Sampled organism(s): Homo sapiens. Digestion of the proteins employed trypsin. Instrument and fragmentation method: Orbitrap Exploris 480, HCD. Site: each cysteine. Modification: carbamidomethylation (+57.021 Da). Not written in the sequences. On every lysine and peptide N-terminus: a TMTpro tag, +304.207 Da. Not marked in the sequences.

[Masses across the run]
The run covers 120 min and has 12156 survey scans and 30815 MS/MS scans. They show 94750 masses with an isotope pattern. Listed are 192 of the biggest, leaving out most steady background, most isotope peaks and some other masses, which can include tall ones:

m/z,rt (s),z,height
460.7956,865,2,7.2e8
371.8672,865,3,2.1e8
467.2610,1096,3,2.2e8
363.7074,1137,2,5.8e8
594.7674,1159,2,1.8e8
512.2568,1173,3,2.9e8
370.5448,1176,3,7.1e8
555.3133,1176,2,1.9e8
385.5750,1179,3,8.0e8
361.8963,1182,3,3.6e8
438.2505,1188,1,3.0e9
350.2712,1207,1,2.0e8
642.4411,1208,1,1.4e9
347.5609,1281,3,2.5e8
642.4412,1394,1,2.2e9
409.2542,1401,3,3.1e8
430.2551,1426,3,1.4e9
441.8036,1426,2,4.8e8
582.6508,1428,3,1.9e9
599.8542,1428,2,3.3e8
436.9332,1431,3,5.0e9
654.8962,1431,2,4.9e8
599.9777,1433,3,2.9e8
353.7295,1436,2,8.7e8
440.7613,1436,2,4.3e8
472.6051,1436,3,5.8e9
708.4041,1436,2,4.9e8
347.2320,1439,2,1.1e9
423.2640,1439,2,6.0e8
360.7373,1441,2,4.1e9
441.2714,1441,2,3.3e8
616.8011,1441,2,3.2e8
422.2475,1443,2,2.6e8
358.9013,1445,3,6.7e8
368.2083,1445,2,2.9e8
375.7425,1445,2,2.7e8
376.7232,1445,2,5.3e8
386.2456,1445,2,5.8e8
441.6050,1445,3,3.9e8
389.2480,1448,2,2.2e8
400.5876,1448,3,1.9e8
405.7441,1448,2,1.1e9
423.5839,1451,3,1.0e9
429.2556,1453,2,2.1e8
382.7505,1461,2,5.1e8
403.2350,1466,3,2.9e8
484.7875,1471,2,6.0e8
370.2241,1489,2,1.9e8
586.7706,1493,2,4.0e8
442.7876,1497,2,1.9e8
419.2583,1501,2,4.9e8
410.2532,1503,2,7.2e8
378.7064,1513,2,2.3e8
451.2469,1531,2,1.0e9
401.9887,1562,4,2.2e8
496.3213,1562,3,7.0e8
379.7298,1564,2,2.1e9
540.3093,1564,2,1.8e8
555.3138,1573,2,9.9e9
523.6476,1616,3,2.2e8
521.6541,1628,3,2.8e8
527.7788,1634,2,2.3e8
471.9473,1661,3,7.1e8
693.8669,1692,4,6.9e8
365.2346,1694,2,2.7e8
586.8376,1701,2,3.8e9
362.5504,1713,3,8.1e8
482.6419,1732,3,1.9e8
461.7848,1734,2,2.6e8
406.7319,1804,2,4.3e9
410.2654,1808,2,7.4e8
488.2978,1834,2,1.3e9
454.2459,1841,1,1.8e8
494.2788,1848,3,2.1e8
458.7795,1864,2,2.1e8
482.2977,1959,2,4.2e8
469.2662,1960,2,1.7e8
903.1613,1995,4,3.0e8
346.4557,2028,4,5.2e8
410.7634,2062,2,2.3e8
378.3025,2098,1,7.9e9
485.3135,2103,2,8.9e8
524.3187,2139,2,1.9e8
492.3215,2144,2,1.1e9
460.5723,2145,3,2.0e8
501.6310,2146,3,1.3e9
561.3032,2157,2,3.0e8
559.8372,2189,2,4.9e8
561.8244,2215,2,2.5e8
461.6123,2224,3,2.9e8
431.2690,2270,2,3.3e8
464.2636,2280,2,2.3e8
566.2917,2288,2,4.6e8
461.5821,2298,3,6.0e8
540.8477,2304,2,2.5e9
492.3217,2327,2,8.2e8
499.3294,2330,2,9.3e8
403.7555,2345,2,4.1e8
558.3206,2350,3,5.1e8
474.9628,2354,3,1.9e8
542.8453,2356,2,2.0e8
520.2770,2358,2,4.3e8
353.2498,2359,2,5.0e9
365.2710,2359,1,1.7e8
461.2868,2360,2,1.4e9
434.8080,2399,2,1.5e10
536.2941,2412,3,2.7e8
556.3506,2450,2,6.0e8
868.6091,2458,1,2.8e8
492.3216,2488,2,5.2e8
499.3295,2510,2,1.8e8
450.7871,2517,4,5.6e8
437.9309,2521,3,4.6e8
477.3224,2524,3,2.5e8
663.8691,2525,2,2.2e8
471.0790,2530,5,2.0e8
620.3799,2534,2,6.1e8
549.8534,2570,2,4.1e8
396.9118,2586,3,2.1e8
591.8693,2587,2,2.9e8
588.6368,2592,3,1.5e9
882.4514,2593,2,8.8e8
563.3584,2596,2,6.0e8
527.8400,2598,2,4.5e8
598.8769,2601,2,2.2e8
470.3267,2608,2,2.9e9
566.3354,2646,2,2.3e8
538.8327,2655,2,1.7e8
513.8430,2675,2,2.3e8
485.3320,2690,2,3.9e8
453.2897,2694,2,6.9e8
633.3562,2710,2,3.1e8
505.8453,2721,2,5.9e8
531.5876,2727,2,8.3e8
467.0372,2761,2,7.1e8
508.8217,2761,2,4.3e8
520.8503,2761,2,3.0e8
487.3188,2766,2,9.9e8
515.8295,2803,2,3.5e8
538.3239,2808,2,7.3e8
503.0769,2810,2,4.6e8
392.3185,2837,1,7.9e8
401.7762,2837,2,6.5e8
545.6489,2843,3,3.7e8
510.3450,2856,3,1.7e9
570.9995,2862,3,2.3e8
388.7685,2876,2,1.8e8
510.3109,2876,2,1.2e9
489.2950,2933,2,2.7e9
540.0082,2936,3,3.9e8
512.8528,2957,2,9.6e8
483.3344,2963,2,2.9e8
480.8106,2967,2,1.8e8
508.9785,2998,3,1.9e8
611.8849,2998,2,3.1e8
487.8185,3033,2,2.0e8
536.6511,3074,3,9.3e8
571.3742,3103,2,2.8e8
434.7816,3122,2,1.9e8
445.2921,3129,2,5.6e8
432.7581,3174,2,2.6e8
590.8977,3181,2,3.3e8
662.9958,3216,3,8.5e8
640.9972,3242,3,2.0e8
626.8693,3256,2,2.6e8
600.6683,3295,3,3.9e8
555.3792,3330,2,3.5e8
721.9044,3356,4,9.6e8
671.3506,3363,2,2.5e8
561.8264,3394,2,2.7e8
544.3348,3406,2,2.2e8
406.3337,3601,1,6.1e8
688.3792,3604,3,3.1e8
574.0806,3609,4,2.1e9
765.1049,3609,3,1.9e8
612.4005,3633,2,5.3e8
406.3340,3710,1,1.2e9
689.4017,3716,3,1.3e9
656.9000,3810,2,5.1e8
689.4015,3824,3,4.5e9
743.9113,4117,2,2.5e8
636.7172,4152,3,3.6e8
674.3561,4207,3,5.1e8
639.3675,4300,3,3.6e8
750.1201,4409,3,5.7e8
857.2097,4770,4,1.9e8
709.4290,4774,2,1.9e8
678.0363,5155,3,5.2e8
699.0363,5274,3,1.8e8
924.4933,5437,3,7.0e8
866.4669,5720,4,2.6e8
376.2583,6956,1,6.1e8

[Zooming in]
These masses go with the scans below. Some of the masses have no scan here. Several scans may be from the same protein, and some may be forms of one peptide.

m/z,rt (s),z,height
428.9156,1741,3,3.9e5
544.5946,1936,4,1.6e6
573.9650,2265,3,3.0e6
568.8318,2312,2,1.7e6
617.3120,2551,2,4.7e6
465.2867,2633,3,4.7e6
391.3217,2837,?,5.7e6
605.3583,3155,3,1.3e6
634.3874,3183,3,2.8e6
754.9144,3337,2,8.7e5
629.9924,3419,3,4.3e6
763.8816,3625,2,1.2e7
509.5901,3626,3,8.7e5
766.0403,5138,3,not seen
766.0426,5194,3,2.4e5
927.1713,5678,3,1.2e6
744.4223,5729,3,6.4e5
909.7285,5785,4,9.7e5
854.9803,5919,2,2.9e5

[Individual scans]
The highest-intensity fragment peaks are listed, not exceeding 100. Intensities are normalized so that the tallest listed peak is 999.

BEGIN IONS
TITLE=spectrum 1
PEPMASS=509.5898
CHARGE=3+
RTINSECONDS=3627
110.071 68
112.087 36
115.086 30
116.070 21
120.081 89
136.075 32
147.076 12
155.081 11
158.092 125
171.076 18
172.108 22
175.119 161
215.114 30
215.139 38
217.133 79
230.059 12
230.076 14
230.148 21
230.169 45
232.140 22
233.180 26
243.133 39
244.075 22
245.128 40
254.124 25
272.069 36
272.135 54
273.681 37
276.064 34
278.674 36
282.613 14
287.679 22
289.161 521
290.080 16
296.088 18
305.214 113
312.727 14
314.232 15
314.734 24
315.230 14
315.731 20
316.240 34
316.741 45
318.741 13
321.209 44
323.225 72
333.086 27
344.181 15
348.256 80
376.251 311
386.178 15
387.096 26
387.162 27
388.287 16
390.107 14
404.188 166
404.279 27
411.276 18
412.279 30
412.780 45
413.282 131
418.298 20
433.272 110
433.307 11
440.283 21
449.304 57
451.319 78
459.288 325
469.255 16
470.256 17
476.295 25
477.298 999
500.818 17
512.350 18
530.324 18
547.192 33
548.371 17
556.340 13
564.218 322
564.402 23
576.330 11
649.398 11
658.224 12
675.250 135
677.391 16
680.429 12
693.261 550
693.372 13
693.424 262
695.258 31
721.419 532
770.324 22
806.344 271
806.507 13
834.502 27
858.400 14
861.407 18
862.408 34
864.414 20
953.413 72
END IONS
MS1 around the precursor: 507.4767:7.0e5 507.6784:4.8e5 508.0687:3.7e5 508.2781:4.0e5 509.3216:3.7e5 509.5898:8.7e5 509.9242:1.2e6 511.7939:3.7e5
Best hit: ATPFIECN(+0.98)GGR 99%
What each peak is: 112.087 imm(R-NH3) | 120.081 imm(F) | 158.092 y1-NH3 | 175.119 y1 | 215.114 y2-NH3 | 215.139 int(IE-CO) | 217.133 int(PF-CO) | 230.076 int(N(+0.98)GG) | 232.140 y2 | 243.133 int(IE) | 245.128 int(PF) | 272.069 int(EC-H2O) | 272.135 y3-NH3 | 276.064 int(CN(+0.98)) | 282.613 y5²⁺ | 289.161 y3 | 290.080 int(EC) | 305.214 whole tag | 333.086 int(CN(+0.98)G) | 348.256 a1 | 376.251 b1 | 386.178 y4-H2O | 387.162 y4-NH3 | 390.107 int(CN(+0.98)GG) | 404.188 y4 | 449.304 a2 | 459.288 b2-H2O | 477.298 b2 | 547.192 y5-NH3 | 556.340 b3-H2O | 564.218 y5 | 675.250 y6-H2O | 693.261 y6 | 693.424 a4 | 721.419 b4 | 806.344 y7 | 806.507 a5 | 834.502 b5 | 953.413 y8

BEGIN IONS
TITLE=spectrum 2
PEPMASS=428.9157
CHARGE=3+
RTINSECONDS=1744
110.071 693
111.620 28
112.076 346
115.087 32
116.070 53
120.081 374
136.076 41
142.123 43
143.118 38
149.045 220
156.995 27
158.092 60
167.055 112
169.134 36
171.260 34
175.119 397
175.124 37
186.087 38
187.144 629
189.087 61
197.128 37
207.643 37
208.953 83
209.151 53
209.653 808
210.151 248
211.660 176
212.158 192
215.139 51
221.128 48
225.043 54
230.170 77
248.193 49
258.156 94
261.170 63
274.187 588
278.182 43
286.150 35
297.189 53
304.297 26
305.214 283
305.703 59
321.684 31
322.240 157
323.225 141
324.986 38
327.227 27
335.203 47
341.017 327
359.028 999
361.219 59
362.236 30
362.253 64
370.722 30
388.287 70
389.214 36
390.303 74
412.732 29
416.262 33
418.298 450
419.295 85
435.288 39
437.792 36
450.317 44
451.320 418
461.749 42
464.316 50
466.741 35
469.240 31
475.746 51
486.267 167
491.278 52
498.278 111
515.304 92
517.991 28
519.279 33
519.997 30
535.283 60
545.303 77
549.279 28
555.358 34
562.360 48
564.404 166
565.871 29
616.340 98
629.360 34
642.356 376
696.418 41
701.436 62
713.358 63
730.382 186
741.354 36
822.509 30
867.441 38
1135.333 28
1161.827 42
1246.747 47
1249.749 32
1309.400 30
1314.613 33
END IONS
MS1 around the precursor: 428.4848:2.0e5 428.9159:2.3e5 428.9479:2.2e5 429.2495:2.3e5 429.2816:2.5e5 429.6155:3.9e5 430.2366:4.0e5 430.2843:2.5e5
Best hit: IHNAELQR 99%
What each peak is: 110.071 imm(H) | 158.092 y1-NH3 | 175.119 y1 | 278.182 b2²⁺ | 286.150 y2-NH3 | 305.214 whole tag | 335.203 b3²⁺ | 370.722 b4²⁺ | 390.303 a1 | 416.262 y3 | 418.298 b1 | 545.303 y4 | 555.358 b2 | 616.340 y5 | 713.358 y6-NH3 | 730.382 y6 | 867.441 y7

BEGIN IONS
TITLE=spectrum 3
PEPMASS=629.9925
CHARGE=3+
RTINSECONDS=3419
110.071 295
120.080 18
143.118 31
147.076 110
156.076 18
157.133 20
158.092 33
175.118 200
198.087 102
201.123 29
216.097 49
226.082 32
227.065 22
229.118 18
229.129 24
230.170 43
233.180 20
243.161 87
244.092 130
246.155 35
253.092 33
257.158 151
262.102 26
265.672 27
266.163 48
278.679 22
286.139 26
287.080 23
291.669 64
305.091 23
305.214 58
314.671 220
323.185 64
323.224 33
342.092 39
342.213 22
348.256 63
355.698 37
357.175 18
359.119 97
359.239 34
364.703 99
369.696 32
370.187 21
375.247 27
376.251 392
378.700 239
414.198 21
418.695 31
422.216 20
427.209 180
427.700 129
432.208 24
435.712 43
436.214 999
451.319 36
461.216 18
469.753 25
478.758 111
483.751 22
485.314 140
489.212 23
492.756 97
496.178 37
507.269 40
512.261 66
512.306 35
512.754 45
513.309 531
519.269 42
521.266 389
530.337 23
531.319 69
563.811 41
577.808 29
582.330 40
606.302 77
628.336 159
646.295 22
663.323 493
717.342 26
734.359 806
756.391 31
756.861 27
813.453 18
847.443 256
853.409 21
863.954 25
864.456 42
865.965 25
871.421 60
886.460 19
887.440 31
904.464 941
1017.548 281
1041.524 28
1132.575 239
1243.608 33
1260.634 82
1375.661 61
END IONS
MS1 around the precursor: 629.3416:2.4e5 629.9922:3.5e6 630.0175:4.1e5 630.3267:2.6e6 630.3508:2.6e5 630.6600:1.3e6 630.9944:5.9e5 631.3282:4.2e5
Best hit: AHN(+0.98)QDLGLAGSCLAR 99%
What each peak is: 110.071 imm(H) | 158.092 y1-NH3 | 175.118 y1 | 198.087 int(AGS-H2O) | 201.123 int(DL-CO) | 216.097 int(AGS) | 229.118 int(DL) | 229.129 y2-NH3 | 244.092 int(N(+0.98)Q) | 246.155 y2 | 253.092 int(HN(+0.98)) | 257.158 b2²⁺ | 286.139 int(DLG) | 287.080 int(GSC-H2O) | 305.091 int(GSC) | 305.214 whole tag | 314.671 b3²⁺ | 342.213 y3-NH3 | 348.256 a1 | 357.175 int(QDL) | 359.119 int(N(+0.98)QD) | 359.239 y3 | 369.696 b4-H2O²⁺ | 370.187 b4-NH3²⁺ | 376.251 b1 | 378.700 b4²⁺ | 414.198 int(QDLG) | 427.209 b5-H2O²⁺ | 427.700 b5-NH3²⁺ | 436.214 b5²⁺ | 483.751 b6-H2O²⁺ | 485.314 a2 | 492.756 b6²⁺ | 496.178 int(HN(+0.98)QD) | 512.261 b7-H2O²⁺ | 512.754 b7-NH3²⁺ | 513.309 b2 | 519.269 y4 | 521.266 b7²⁺ | 577.808 b8²⁺ | 606.302 y5 | 628.336 b3 | 646.295 y6-NH3 | 663.323 y6 | 734.359 y7 | 756.391 b4 | 756.861 y14²⁺ | 847.443 y8 | 853.409 b5-H2O | 871.421 b5 | 886.460 y9-H2O | 887.440 y9-NH3 | 904.464 y9 | 1017.548 y10 | 1041.524 b7 | 1132.575 y11 | 1243.608 y12-NH3 | 1260.634 y12 | 1375.661 y13

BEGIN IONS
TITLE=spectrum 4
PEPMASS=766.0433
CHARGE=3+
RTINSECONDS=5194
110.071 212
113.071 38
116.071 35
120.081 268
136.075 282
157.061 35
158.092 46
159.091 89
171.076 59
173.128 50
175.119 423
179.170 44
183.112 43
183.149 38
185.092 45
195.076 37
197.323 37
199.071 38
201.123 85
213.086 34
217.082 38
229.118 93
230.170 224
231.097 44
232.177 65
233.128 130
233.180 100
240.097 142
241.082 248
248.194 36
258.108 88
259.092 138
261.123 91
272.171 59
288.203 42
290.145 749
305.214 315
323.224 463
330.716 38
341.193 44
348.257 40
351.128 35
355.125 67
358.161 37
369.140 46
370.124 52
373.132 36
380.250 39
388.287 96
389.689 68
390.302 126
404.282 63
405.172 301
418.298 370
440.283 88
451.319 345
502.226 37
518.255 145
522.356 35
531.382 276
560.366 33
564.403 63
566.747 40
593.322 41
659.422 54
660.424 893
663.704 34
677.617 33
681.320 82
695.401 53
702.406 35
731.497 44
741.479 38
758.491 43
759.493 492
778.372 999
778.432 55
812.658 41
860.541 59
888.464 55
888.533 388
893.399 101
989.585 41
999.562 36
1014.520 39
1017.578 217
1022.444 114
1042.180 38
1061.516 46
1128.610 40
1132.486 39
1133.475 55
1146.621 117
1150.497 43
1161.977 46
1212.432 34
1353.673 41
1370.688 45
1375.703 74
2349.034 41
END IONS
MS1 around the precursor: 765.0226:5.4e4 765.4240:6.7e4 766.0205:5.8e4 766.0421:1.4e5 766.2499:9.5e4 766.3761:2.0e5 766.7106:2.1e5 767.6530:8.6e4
Best hit: IIEVEEEQEDPYLN(+0.98)DR 99%
What each peak is: 136.075 imm(Y) | 158.092 y1-NH3 | 175.119 y1 | 185.092 int(DP-CO) | 201.123 int(EV-CO) | 213.086 int(DP) | 229.118 int(EV) | 231.097 int(EE-CO) | 233.128 int(PY-CO) | 240.097 int(EQ-H2O) | 241.082 int(EE-H2O) | 258.108 int(EQ) | 259.092 int(EE) | 261.123 int(PY) | 290.145 y2 | 305.214 whole tag | 355.125 int(QED-H2O) | 358.161 int(EVE) | 373.132 int(QED) | 389.689 y6²⁺ | 390.302 a1 | 405.172 y3 | 418.298 b1 | 518.255 y4 | 531.382 b2 | 566.747 y9-H2O²⁺ | 660.424 b3 | 681.320 y5 | 731.497 a4 | 741.479 b4-H2O | 759.493 b4 | 778.372 y6 | 860.541 a5 | 888.533 b5 | 893.399 y7 | 989.585 a6 | 999.562 b6-H2O | 1017.578 b6 | 1022.444 y8 | 1128.610 b7-H2O | 1132.486 y9-H2O | 1133.475 y9-NH3 | 1146.621 b7 | 1150.497 y9

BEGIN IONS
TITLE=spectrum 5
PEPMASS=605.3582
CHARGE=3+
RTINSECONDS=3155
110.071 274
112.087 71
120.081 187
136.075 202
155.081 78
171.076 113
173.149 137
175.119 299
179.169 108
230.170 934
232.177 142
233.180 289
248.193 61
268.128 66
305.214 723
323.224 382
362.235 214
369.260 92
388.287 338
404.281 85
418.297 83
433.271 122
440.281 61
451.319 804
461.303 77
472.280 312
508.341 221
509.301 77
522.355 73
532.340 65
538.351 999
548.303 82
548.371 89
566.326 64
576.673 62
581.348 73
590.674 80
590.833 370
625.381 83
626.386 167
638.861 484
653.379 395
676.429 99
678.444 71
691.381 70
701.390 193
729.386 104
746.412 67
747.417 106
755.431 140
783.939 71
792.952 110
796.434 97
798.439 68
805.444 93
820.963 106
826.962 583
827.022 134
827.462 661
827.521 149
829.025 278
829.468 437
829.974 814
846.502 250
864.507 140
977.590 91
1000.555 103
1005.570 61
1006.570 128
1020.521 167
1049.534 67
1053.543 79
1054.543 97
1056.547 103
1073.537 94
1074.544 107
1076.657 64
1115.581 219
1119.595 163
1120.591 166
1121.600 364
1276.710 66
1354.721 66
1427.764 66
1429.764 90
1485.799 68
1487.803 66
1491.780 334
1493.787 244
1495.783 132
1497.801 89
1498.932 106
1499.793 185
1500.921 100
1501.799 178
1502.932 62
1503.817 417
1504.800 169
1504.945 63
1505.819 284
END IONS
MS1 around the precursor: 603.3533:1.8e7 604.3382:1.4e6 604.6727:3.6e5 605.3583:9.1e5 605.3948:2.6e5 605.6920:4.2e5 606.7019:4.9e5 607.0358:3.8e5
Best hit: GFGYKN(+0.98)SK 99%
What each peak is: 120.081 imm(F) | 136.075 imm(Y) | 305.214 whole tag | 362.235 b1 | 451.319 y1 | 509.301 b2 | 538.351 y2 | 566.326 b3 | 581.348 b5²⁺ | 638.861 b6²⁺ | 653.379 y3 | 701.390 a4 | 729.386 b4 | 1276.710 b6

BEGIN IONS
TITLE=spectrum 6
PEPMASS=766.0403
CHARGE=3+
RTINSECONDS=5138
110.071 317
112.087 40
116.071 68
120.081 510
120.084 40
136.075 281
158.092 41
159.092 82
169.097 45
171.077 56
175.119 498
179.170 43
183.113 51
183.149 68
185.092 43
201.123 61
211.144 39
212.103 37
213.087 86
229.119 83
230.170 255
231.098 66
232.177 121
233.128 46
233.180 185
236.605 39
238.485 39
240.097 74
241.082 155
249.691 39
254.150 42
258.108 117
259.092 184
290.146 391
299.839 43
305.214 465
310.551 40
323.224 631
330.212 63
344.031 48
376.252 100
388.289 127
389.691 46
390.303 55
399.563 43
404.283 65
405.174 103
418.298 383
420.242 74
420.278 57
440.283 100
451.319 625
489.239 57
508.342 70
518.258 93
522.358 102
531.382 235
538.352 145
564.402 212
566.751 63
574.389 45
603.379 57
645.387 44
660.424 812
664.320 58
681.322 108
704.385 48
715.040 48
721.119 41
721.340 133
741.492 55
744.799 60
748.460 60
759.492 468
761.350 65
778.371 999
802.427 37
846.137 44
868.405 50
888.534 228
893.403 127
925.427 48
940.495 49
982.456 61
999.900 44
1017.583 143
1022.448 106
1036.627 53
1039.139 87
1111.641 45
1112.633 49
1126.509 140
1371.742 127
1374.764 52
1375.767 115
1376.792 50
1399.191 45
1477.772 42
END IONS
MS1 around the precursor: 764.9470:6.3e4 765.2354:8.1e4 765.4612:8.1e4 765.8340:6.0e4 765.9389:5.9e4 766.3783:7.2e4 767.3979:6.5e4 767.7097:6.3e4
Same precursor as scan 4. The peaks in common include that scan's y2, y3, y4, y5, y6, y6²⁺, y7 and y8.
Best hit: IIEVEEEQEDPYLN(+0.98)DR 99%
What each peak is: 112.087 imm(R-NH3) | 136.075 imm(Y) | 158.092 y1-NH3 | 175.119 y1 | 185.092 int(DP-CO) | 201.123 int(EV-CO) | 213.087 int(DP) | 229.119 int(EV) | 231.098 int(EE-CO) | 240.097 int(EQ-H2O) | 241.082 int(EE-H2O) | 258.108 int(EQ) | 259.092 int(EE) | 290.146 y2 | 305.214 whole tag | 389.691 y6²⁺ | 390.303 a1 | 405.174 y3 | 418.298 b1 | 518.258 y4 | 531.382 b2 | 566.751 y9-H2O²⁺ | 660.424 b3 | 681.322 y5 | 741.492 b4-H2O | 759.492 b4 | 761.350 y6-NH3 | 778.371 y6 | 888.534 b5 | 893.403 y7 | 1017.583 b6 | 1022.448 y8

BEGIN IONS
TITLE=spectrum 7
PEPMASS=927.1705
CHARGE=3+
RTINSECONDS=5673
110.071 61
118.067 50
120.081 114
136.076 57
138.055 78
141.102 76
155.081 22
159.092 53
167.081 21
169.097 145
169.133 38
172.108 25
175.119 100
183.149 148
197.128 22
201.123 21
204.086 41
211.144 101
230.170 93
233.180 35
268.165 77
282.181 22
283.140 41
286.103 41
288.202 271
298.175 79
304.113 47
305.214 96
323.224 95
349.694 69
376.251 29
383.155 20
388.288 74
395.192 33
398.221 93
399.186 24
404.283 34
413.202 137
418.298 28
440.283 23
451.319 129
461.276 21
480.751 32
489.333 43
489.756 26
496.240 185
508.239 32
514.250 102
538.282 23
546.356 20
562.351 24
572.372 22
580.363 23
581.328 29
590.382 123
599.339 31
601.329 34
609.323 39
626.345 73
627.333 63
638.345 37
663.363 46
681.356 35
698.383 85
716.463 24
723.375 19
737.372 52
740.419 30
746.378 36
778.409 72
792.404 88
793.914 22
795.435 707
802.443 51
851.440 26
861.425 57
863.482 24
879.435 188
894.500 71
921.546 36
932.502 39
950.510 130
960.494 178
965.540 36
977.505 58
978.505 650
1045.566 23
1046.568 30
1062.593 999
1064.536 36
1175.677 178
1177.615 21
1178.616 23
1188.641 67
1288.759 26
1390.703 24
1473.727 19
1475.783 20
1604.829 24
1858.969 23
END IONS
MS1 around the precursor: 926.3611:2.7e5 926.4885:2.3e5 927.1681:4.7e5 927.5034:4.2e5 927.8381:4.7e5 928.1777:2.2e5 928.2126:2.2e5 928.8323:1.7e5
Best hit: AITPPHPASQANIIFDITEGNLR 90%
What each peak is: 110.071 imm(H) | 120.081 imm(F) | 175.119 y1 | 288.202 y2 | 305.214 whole tag | 376.251 b1 | 461.276 b6²⁺ | 489.333 b2 | 572.372 b3-H2O | 590.382 b3 | 793.914 y14-NH3²⁺ | 802.443 y7 | 921.546 b6 | 1064.536 y9 | 1177.615 y10 | 1178.616 y10 iso1 | 1475.783 y13 | 1858.969 y17

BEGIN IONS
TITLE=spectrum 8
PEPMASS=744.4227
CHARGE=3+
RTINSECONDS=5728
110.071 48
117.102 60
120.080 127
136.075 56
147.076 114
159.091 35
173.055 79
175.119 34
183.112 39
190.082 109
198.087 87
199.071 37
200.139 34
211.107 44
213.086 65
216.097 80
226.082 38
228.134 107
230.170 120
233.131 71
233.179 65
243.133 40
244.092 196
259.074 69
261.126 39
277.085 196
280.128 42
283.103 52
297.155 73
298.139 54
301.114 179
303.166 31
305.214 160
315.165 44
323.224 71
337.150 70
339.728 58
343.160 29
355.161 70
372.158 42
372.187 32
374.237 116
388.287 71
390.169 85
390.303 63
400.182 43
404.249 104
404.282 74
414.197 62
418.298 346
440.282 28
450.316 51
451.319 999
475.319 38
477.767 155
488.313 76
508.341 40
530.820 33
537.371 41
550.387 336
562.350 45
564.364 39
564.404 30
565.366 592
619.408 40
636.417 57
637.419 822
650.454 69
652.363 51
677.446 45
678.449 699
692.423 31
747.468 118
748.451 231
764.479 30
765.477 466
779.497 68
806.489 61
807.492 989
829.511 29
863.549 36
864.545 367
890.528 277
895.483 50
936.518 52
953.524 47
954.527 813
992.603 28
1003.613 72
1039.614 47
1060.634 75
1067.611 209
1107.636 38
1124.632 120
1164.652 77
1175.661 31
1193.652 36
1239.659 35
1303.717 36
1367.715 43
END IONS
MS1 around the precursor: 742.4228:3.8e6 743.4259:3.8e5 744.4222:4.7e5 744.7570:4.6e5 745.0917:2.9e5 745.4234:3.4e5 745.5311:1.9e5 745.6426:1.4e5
Best hit: LFLEM(+15.99)IGN(+0.98)QVQSVK 98%
What each peak is: 120.080 imm(F) | 173.055 int(GN(+0.98)) | 198.087 int(QS-H2O) | 200.139 int(QV-CO) | 216.097 int(QS) | 228.134 int(QV) | 233.131 int(M(+15.99)I-CO) | 243.133 int(LE) | 244.092 int(N(+0.98)Q) | 259.074 int(EM(+15.99)-H2O) | 261.126 int(M(+15.99)I) | 277.085 int(EM(+15.99)) | 297.155 int(VQS-H2O) | 301.114 int(GN(+0.98)Q) | 305.214 whole tag | 315.165 int(VQS) | 343.160 int(N(+0.98)QV) | 372.158 int(LEM(+15.99)-H2O) | 374.237 y4-H2O²⁺ | 390.169 int(LEM(+15.99)) | 390.303 a1 | 400.182 int(GN(+0.98)QV) | 414.197 int(IGN(+0.98)Q) | 418.298 b1 | 451.319 y1 | 537.371 a2 | 550.387 y2 | 565.366 b2 | 619.408 y3-H2O | 637.419 y3 | 650.454 a3 | 678.449 b3 | 747.468 y4-H2O | 748.451 y4-NH3 | 765.477 y4 | 779.497 a4 | 807.492 b4 | 864.545 y5 | 890.528 b5-CH4SO | 936.518 b5-H2O | 954.527 b5 | 992.603 y6 | 1003.613 b6-CH4SO | 1039.614 a6 | 1060.634 b7-CH4SO | 1067.611 b6 | 1107.636 y7 | 1124.632 b7 | 1164.652 y8 | 1175.661 b8-CH4SO | 1239.659 b8 | 1303.717 b9-CH4SO | 1367.715 b9

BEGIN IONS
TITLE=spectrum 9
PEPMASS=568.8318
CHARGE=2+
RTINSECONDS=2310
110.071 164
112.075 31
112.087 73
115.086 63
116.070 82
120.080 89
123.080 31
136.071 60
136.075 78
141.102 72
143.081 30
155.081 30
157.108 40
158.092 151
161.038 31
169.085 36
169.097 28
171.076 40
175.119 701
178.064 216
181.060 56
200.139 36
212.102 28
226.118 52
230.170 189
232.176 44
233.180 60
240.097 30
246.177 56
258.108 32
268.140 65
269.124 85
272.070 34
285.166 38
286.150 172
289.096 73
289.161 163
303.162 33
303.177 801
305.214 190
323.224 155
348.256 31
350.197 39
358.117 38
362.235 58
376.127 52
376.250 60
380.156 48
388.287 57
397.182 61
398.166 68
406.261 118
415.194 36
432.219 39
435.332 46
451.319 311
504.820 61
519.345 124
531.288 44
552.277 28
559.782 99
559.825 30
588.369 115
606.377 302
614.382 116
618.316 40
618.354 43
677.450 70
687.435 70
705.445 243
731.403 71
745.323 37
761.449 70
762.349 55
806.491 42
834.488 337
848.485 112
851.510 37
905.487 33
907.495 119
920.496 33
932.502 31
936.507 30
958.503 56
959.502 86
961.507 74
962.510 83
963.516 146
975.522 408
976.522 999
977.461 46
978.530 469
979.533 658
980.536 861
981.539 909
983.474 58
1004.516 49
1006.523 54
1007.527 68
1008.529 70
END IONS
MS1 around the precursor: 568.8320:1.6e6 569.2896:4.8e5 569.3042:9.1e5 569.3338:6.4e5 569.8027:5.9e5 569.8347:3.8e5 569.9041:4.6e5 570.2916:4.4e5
Best hit: TLSVEQR 99%
What each peak is: 112.087 imm(R-NH3) | 157.108 y1-H2O | 158.092 y1-NH3 | 175.119 y1 | 285.166 y2-H2O | 286.150 y2-NH3 | 303.177 y2 | 305.214 whole tag | 406.261 b1 | 415.194 y3-NH3 | 432.219 y3 | 519.345 b2 | 531.288 y4 | 559.825 precursor-H2O²⁺ | 588.369 b3-H2O | 606.377 b3 | 618.316 y5 | 677.450 a4 | 687.435 b4-H2O | 705.445 b4 | 731.403 y6 | 806.491 a5 | 834.488 b5

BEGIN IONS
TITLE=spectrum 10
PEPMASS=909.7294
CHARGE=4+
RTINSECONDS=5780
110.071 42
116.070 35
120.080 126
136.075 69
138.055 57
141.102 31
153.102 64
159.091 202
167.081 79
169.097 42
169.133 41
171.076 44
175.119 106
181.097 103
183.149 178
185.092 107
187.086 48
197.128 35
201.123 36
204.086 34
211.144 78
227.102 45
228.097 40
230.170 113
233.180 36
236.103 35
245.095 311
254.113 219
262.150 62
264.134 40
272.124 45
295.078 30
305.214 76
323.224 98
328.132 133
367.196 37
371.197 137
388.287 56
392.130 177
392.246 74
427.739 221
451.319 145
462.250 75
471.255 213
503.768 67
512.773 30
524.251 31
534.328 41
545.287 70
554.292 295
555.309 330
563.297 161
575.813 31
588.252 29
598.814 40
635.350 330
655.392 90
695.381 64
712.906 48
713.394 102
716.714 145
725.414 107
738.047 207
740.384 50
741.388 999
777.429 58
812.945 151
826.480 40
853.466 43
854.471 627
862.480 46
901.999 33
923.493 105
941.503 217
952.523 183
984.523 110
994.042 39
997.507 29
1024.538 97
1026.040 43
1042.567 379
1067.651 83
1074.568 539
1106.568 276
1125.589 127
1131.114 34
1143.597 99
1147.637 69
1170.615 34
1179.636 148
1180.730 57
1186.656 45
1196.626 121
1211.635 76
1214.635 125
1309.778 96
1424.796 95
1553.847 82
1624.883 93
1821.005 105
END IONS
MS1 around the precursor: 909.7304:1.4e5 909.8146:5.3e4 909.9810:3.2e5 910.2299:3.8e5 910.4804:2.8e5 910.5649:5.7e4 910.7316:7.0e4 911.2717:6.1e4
Best hit: SYWLSTTAPLPM(+15.99)M(+15.99)PVAEDEIKPYISR 99%
What each peak is: 136.075 imm(Y) | 141.102 int(AP-CO) | 159.091 imm(W) | 169.097 int(AP) | 169.133 int(PV-CO) | 175.119 y1 | 183.149 int(PL-CO) | 197.128 int(PV) | 201.123 int(LS) | 211.144 int(PL) | 245.095 int(PM(+15.99)) | 262.150 y2 | 295.078 int(M(+15.99)M(+15.99)) | 305.214 whole tag | 392.130 int(PM(+15.99)M(+15.99)) | 392.246 b1 | 534.328 y6²⁺ | 555.309 b2 | 588.252 int(PM(+15.99)M(+15.99)PV) | 635.350 y5 | 655.392 y8²⁺ | 712.906 y9²⁺ | 713.394 a3 | 738.047 y16³⁺ | 741.388 b3 | 777.429 y10²⁺ | 812.945 y11²⁺ | 826.480 a4 | 854.471 b4 | 862.480 y12²⁺ | 901.999 y13-H2O²⁺ | 923.493 b5-H2O | 941.503 b5 | 952.523 y14-CH4SO²⁺ | 984.523 y14²⁺ | 1024.538 b6-H2O | 1067.651 y6 | 1074.568 y16-CH4SO²⁺ | 1106.568 y16²⁺ | 1125.589 b7-H2O | 1143.597 b7 | 1179.636 y18-CH4SO²⁺ | 1180.730 y7 | 1196.626 b8-H2O | 1211.635 y18²⁺ | 1214.635 b8 | 1309.778 y8 | 1553.847 y10 | 1624.883 y11 | 1821.005 y13

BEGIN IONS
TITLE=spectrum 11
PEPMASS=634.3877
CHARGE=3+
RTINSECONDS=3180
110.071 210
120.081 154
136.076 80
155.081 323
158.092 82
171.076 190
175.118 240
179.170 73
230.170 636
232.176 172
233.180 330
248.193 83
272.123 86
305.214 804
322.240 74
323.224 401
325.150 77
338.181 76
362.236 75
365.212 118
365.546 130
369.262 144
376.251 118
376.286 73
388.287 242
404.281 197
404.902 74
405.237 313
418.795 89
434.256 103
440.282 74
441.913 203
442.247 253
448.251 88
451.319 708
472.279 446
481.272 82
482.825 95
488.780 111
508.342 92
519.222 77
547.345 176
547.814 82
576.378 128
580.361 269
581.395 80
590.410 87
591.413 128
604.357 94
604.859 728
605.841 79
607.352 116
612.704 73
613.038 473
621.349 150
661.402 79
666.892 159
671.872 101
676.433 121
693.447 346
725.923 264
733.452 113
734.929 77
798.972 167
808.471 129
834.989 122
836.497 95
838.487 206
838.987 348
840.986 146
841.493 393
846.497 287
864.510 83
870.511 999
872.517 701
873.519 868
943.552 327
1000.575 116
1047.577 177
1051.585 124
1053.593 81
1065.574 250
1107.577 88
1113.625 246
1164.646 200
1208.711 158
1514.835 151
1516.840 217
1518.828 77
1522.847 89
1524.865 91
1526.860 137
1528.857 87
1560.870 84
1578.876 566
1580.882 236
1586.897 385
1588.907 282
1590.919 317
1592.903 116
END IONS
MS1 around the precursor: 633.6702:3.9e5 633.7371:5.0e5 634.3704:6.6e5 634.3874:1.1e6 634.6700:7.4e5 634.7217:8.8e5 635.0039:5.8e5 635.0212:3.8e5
Best hit: KVGAEDIEK 99%
What each peak is: 305.214 whole tag | 369.262 b1²⁺ | 418.795 b2²⁺ | 451.319 y1 | 482.825 b4²⁺ | 547.345 b5²⁺ | 580.361 y2 | 604.859 b6²⁺ | 661.402 b7²⁺ | 693.447 y3 | 725.923 b8²⁺ | 808.471 y4 | 1065.574 y7 | 1164.646 y8 | 1208.711 b6

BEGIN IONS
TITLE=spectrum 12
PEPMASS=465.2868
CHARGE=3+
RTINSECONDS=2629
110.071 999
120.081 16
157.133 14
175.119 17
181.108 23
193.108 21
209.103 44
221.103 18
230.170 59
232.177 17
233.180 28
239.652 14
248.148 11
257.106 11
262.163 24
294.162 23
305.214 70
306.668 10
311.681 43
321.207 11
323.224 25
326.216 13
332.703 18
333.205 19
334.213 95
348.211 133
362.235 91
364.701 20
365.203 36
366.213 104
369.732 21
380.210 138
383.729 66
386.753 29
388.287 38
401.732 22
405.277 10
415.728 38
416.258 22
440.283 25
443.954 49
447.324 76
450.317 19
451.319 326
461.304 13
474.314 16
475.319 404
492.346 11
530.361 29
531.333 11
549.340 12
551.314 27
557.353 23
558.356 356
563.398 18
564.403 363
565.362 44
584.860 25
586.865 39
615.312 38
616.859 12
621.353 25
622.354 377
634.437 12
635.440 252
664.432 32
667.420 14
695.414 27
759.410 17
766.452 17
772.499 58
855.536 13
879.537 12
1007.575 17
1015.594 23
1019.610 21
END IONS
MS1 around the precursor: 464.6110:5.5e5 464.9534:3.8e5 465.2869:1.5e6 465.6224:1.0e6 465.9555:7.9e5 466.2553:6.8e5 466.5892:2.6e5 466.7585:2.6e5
Best hit: GLM(+15.99)HALK 99%
What each peak is: 110.071 imm(H) | 181.108 int(HA-CO) | 209.103 int(HA) | 305.214 whole tag | 362.235 b1 | 380.210 b4²⁺ | 386.753 y4²⁺ | 415.728 b5²⁺ | 443.954 precursor-CH4SO³⁺ | 447.324 a2 | 451.319 y1 | 475.319 b2 | 558.356 b3-CH4SO | 564.403 y2 | 622.354 b3 | 635.440 y3 | 695.414 b4-CH4SO | 759.410 b4 | 766.452 b5-CH4SO | 772.499 y4 | 855.536 y5-CH4SO | 879.537 b6-CH4SO | 1015.594 y6-NH3

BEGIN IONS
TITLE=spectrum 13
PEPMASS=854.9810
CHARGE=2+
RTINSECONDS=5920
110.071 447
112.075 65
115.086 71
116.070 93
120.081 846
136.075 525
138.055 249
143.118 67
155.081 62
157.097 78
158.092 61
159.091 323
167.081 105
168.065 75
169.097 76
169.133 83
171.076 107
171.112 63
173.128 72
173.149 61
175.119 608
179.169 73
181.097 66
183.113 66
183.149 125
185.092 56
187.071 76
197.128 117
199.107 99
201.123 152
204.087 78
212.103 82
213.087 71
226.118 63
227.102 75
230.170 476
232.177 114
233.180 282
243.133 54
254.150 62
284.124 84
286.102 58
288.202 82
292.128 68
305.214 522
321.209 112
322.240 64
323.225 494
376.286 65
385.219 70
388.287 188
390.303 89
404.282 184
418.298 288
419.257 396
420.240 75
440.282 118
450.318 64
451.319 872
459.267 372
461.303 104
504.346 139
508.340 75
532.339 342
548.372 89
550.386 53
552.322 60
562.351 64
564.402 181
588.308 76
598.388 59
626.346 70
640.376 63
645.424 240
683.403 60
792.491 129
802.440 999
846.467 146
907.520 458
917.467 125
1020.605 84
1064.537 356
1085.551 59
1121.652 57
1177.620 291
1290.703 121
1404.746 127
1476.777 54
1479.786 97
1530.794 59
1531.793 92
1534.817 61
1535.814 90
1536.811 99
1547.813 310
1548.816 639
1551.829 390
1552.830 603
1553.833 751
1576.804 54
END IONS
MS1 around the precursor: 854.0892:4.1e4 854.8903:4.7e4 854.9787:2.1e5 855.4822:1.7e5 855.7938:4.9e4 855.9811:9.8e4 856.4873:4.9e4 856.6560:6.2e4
Relative to scan 7, the neutral mass is about 1070.54 Da lighter. Recurring here: that scan's y1, y2, y7, y9 and y10.
Best hit: NIIFDITEGNLR 99%
What each peak is: 120.081 imm(F) | 158.092 y1-NH3 | 175.119 y1 | 288.202 y2 | 305.214 whole tag | 385.219 y3-NH3 | 419.257 b1 | 459.267 y4 | 504.346 a2 | 532.339 b2 | 588.308 y5 | 645.424 b3 | 792.491 b4 | 802.440 y7 | 846.467 precursor-NH3²⁺ | 907.520 b5 | 917.467 y8 | 1020.605 b6 | 1064.537 y9 | 1121.652 b7 | 1177.620 y10 | 1290.703 y11

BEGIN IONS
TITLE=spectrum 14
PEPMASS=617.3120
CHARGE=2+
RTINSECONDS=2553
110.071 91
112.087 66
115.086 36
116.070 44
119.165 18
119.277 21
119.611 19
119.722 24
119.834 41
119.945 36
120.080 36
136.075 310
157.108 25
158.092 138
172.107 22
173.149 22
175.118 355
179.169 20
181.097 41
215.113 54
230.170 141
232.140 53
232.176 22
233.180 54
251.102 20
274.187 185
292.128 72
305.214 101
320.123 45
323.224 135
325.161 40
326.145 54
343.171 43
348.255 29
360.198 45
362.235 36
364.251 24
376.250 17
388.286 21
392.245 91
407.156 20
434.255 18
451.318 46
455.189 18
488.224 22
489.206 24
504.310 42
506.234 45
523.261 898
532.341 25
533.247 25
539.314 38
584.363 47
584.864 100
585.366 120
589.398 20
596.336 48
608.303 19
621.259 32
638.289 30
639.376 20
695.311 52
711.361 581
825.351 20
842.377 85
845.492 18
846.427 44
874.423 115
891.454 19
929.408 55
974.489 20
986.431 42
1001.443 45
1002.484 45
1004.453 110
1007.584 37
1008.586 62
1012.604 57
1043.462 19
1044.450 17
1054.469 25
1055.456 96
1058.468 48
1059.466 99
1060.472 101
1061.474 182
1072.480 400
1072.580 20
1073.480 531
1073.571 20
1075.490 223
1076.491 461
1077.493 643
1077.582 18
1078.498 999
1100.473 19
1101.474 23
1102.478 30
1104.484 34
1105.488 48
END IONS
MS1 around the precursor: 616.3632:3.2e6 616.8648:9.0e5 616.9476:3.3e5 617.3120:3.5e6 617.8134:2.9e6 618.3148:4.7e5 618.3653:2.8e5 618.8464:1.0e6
Best hit: SFGDYQGR 99%
What each peak is: 112.087 imm(R-NH3) | 120.080 imm(F) | 136.075 imm(Y) | 157.108 y1-H2O | 158.092 y1-NH3 | 175.118 y1 | 215.113 y2-NH3 | 232.140 y2 | 305.214 whole tag | 320.123 int(FGD) | 343.171 y3-NH3 | 360.198 y3 | 364.251 a1 | 392.245 b1 | 407.156 int(DYQ) | 506.234 y4-NH3 | 523.261 y4 | 539.314 b2 | 596.336 b3 | 608.303 precursor-H2O²⁺ | 621.259 y5-NH3 | 638.289 y5 | 695.311 y6 | 711.361 b4 | 825.351 y7-NH3 | 842.377 y7 | 846.427 a5 | 874.423 b5 | 974.489 a6 | 1002.484 b6

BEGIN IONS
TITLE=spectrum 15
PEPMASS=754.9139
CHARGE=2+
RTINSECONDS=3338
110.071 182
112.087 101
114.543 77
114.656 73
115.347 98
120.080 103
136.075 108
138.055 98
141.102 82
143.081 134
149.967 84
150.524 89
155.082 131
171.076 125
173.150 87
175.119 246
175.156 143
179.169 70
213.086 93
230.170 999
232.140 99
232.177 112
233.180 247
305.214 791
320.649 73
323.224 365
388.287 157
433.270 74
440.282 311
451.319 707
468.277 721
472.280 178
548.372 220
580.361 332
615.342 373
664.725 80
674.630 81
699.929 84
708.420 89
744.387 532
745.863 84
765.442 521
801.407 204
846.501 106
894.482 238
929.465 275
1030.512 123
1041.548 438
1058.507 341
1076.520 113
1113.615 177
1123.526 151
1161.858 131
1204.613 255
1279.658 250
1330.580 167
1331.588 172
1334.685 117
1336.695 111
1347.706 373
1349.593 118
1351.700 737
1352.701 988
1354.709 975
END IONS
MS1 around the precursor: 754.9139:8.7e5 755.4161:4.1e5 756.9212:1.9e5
Best hit: YFEGQEK 99%
What each peak is: 120.080 imm(F) | 136.075 imm(Y) | 305.214 whole tag | 440.282 a1 | 451.319 y1 | 468.277 b1 | 580.361 y2 | 615.342 b2 | 708.420 y3 | 744.387 b3 | 765.442 y4 | 801.407 b4 | 894.482 y5 | 929.465 b5 | 1030.512 a6 | 1041.548 y6 | 1058.507 b6

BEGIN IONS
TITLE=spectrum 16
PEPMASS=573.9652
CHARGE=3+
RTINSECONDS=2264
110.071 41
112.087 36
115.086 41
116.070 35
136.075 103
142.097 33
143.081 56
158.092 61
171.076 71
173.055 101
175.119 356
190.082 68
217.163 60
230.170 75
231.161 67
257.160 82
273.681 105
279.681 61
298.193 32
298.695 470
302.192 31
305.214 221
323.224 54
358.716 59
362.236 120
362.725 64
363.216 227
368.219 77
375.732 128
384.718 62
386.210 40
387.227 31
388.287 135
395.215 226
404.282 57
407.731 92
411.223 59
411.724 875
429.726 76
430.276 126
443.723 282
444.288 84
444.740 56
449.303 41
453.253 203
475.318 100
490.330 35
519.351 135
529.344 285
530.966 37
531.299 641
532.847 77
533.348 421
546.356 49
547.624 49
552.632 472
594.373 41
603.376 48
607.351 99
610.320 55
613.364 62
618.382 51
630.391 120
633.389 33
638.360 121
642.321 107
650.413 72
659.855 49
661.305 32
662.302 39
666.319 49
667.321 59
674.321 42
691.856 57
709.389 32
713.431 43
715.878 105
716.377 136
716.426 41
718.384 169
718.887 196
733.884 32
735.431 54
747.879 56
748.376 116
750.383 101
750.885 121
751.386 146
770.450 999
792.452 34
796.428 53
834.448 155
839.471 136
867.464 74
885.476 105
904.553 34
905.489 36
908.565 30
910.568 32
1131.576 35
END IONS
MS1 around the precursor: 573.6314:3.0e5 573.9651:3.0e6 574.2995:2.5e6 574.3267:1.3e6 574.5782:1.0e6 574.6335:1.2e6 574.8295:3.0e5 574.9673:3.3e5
Best hit: RYM(+15.99)DGM(+15.99)TVGVVR 99%
What each peak is: 112.087 imm(R-NH3) | 136.075 imm(Y) | 158.092 y1-NH3 | 175.119 y1 | 231.161 b1²⁺ | 257.160 y2-NH3 | 305.214 whole tag | 386.210 b3²⁺ | 430.276 y4 | 443.723 b4²⁺ | 529.344 y5 | 552.632 precursor-CH4SO³⁺ | 607.351 b2-NH3 | 613.364 y6-NH3 | 630.391 y6 | 674.321 b9²⁺ | 713.431 y7-CH4SO | 770.450 y8-CH4SO | 834.448 y8 | 885.476 y9-CH4SO

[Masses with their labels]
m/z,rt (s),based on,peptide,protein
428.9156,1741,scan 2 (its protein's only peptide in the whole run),IHNAELQR,DARS2 (rests on one peptide)
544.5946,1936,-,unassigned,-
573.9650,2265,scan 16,RYM(+15.99)DGM(+15.99)TVGVVR,FBLN1
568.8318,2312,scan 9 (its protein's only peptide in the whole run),TLSVEQR,RNF123 (rests on one peptide)
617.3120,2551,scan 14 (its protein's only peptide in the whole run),SFGDYQGR,HAPLN3 (rests on one peptide)
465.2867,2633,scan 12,GLM(+15.99)HALK,TNFRSF11B
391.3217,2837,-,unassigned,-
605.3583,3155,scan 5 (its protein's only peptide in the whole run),GFGYKN(+0.98)SK,PPIB (rests on one peptide)
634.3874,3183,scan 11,KVGAEDIEK,TNFRSF11B
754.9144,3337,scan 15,YFEGQEK,COL4A2
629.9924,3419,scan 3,AHN(+0.98)QDLGLAGSCLAR,COL4A2
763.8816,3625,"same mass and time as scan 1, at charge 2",ATPFIECN(+0.98)GGR,COL4A2
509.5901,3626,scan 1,ATPFIECN(+0.98)GGR,COL4A2
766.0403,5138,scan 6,IIEVEEEQEDPYLN(+0.98)DR,FBLN1
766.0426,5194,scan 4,IIEVEEEQEDPYLN(+0.98)DR,FBLN1
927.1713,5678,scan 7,AITPPHPASQANIIFDITEGNLR,FBLN1
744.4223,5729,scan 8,LFLEM(+15.99)IGN(+0.98)QVQSVK,TNFRSF11B
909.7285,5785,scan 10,SYWLSTTAPLPM(+15.99)M(+15.99)PVAEDEIKPYISR,COL4A2
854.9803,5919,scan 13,NIIFDITEGNLR,FBLN1

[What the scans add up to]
- Scans 1, 3, 10 and 15: 4 peptides of Collagen alpha-2(IV) chain (COL4A2, P08572). These scans cover residues 1519-1540, 1564-1589 and 1652-1662 of its 1712 residues.
- Scans 4, 6, 7, 13 and 16: 4 peptides of Fibulin-1 (FBLN1, P23142). These scans cover residues 164-179, 620-642 and 650-661 of its 703 residues.
- Scans 8, 11 and 12: 3 peptides of Tumor necrosis factor receptor superfamily member 11B (TNFRSF11B, O00300). These scans cover residues 306-314, 344-350 and 384-397 of its 401 residues.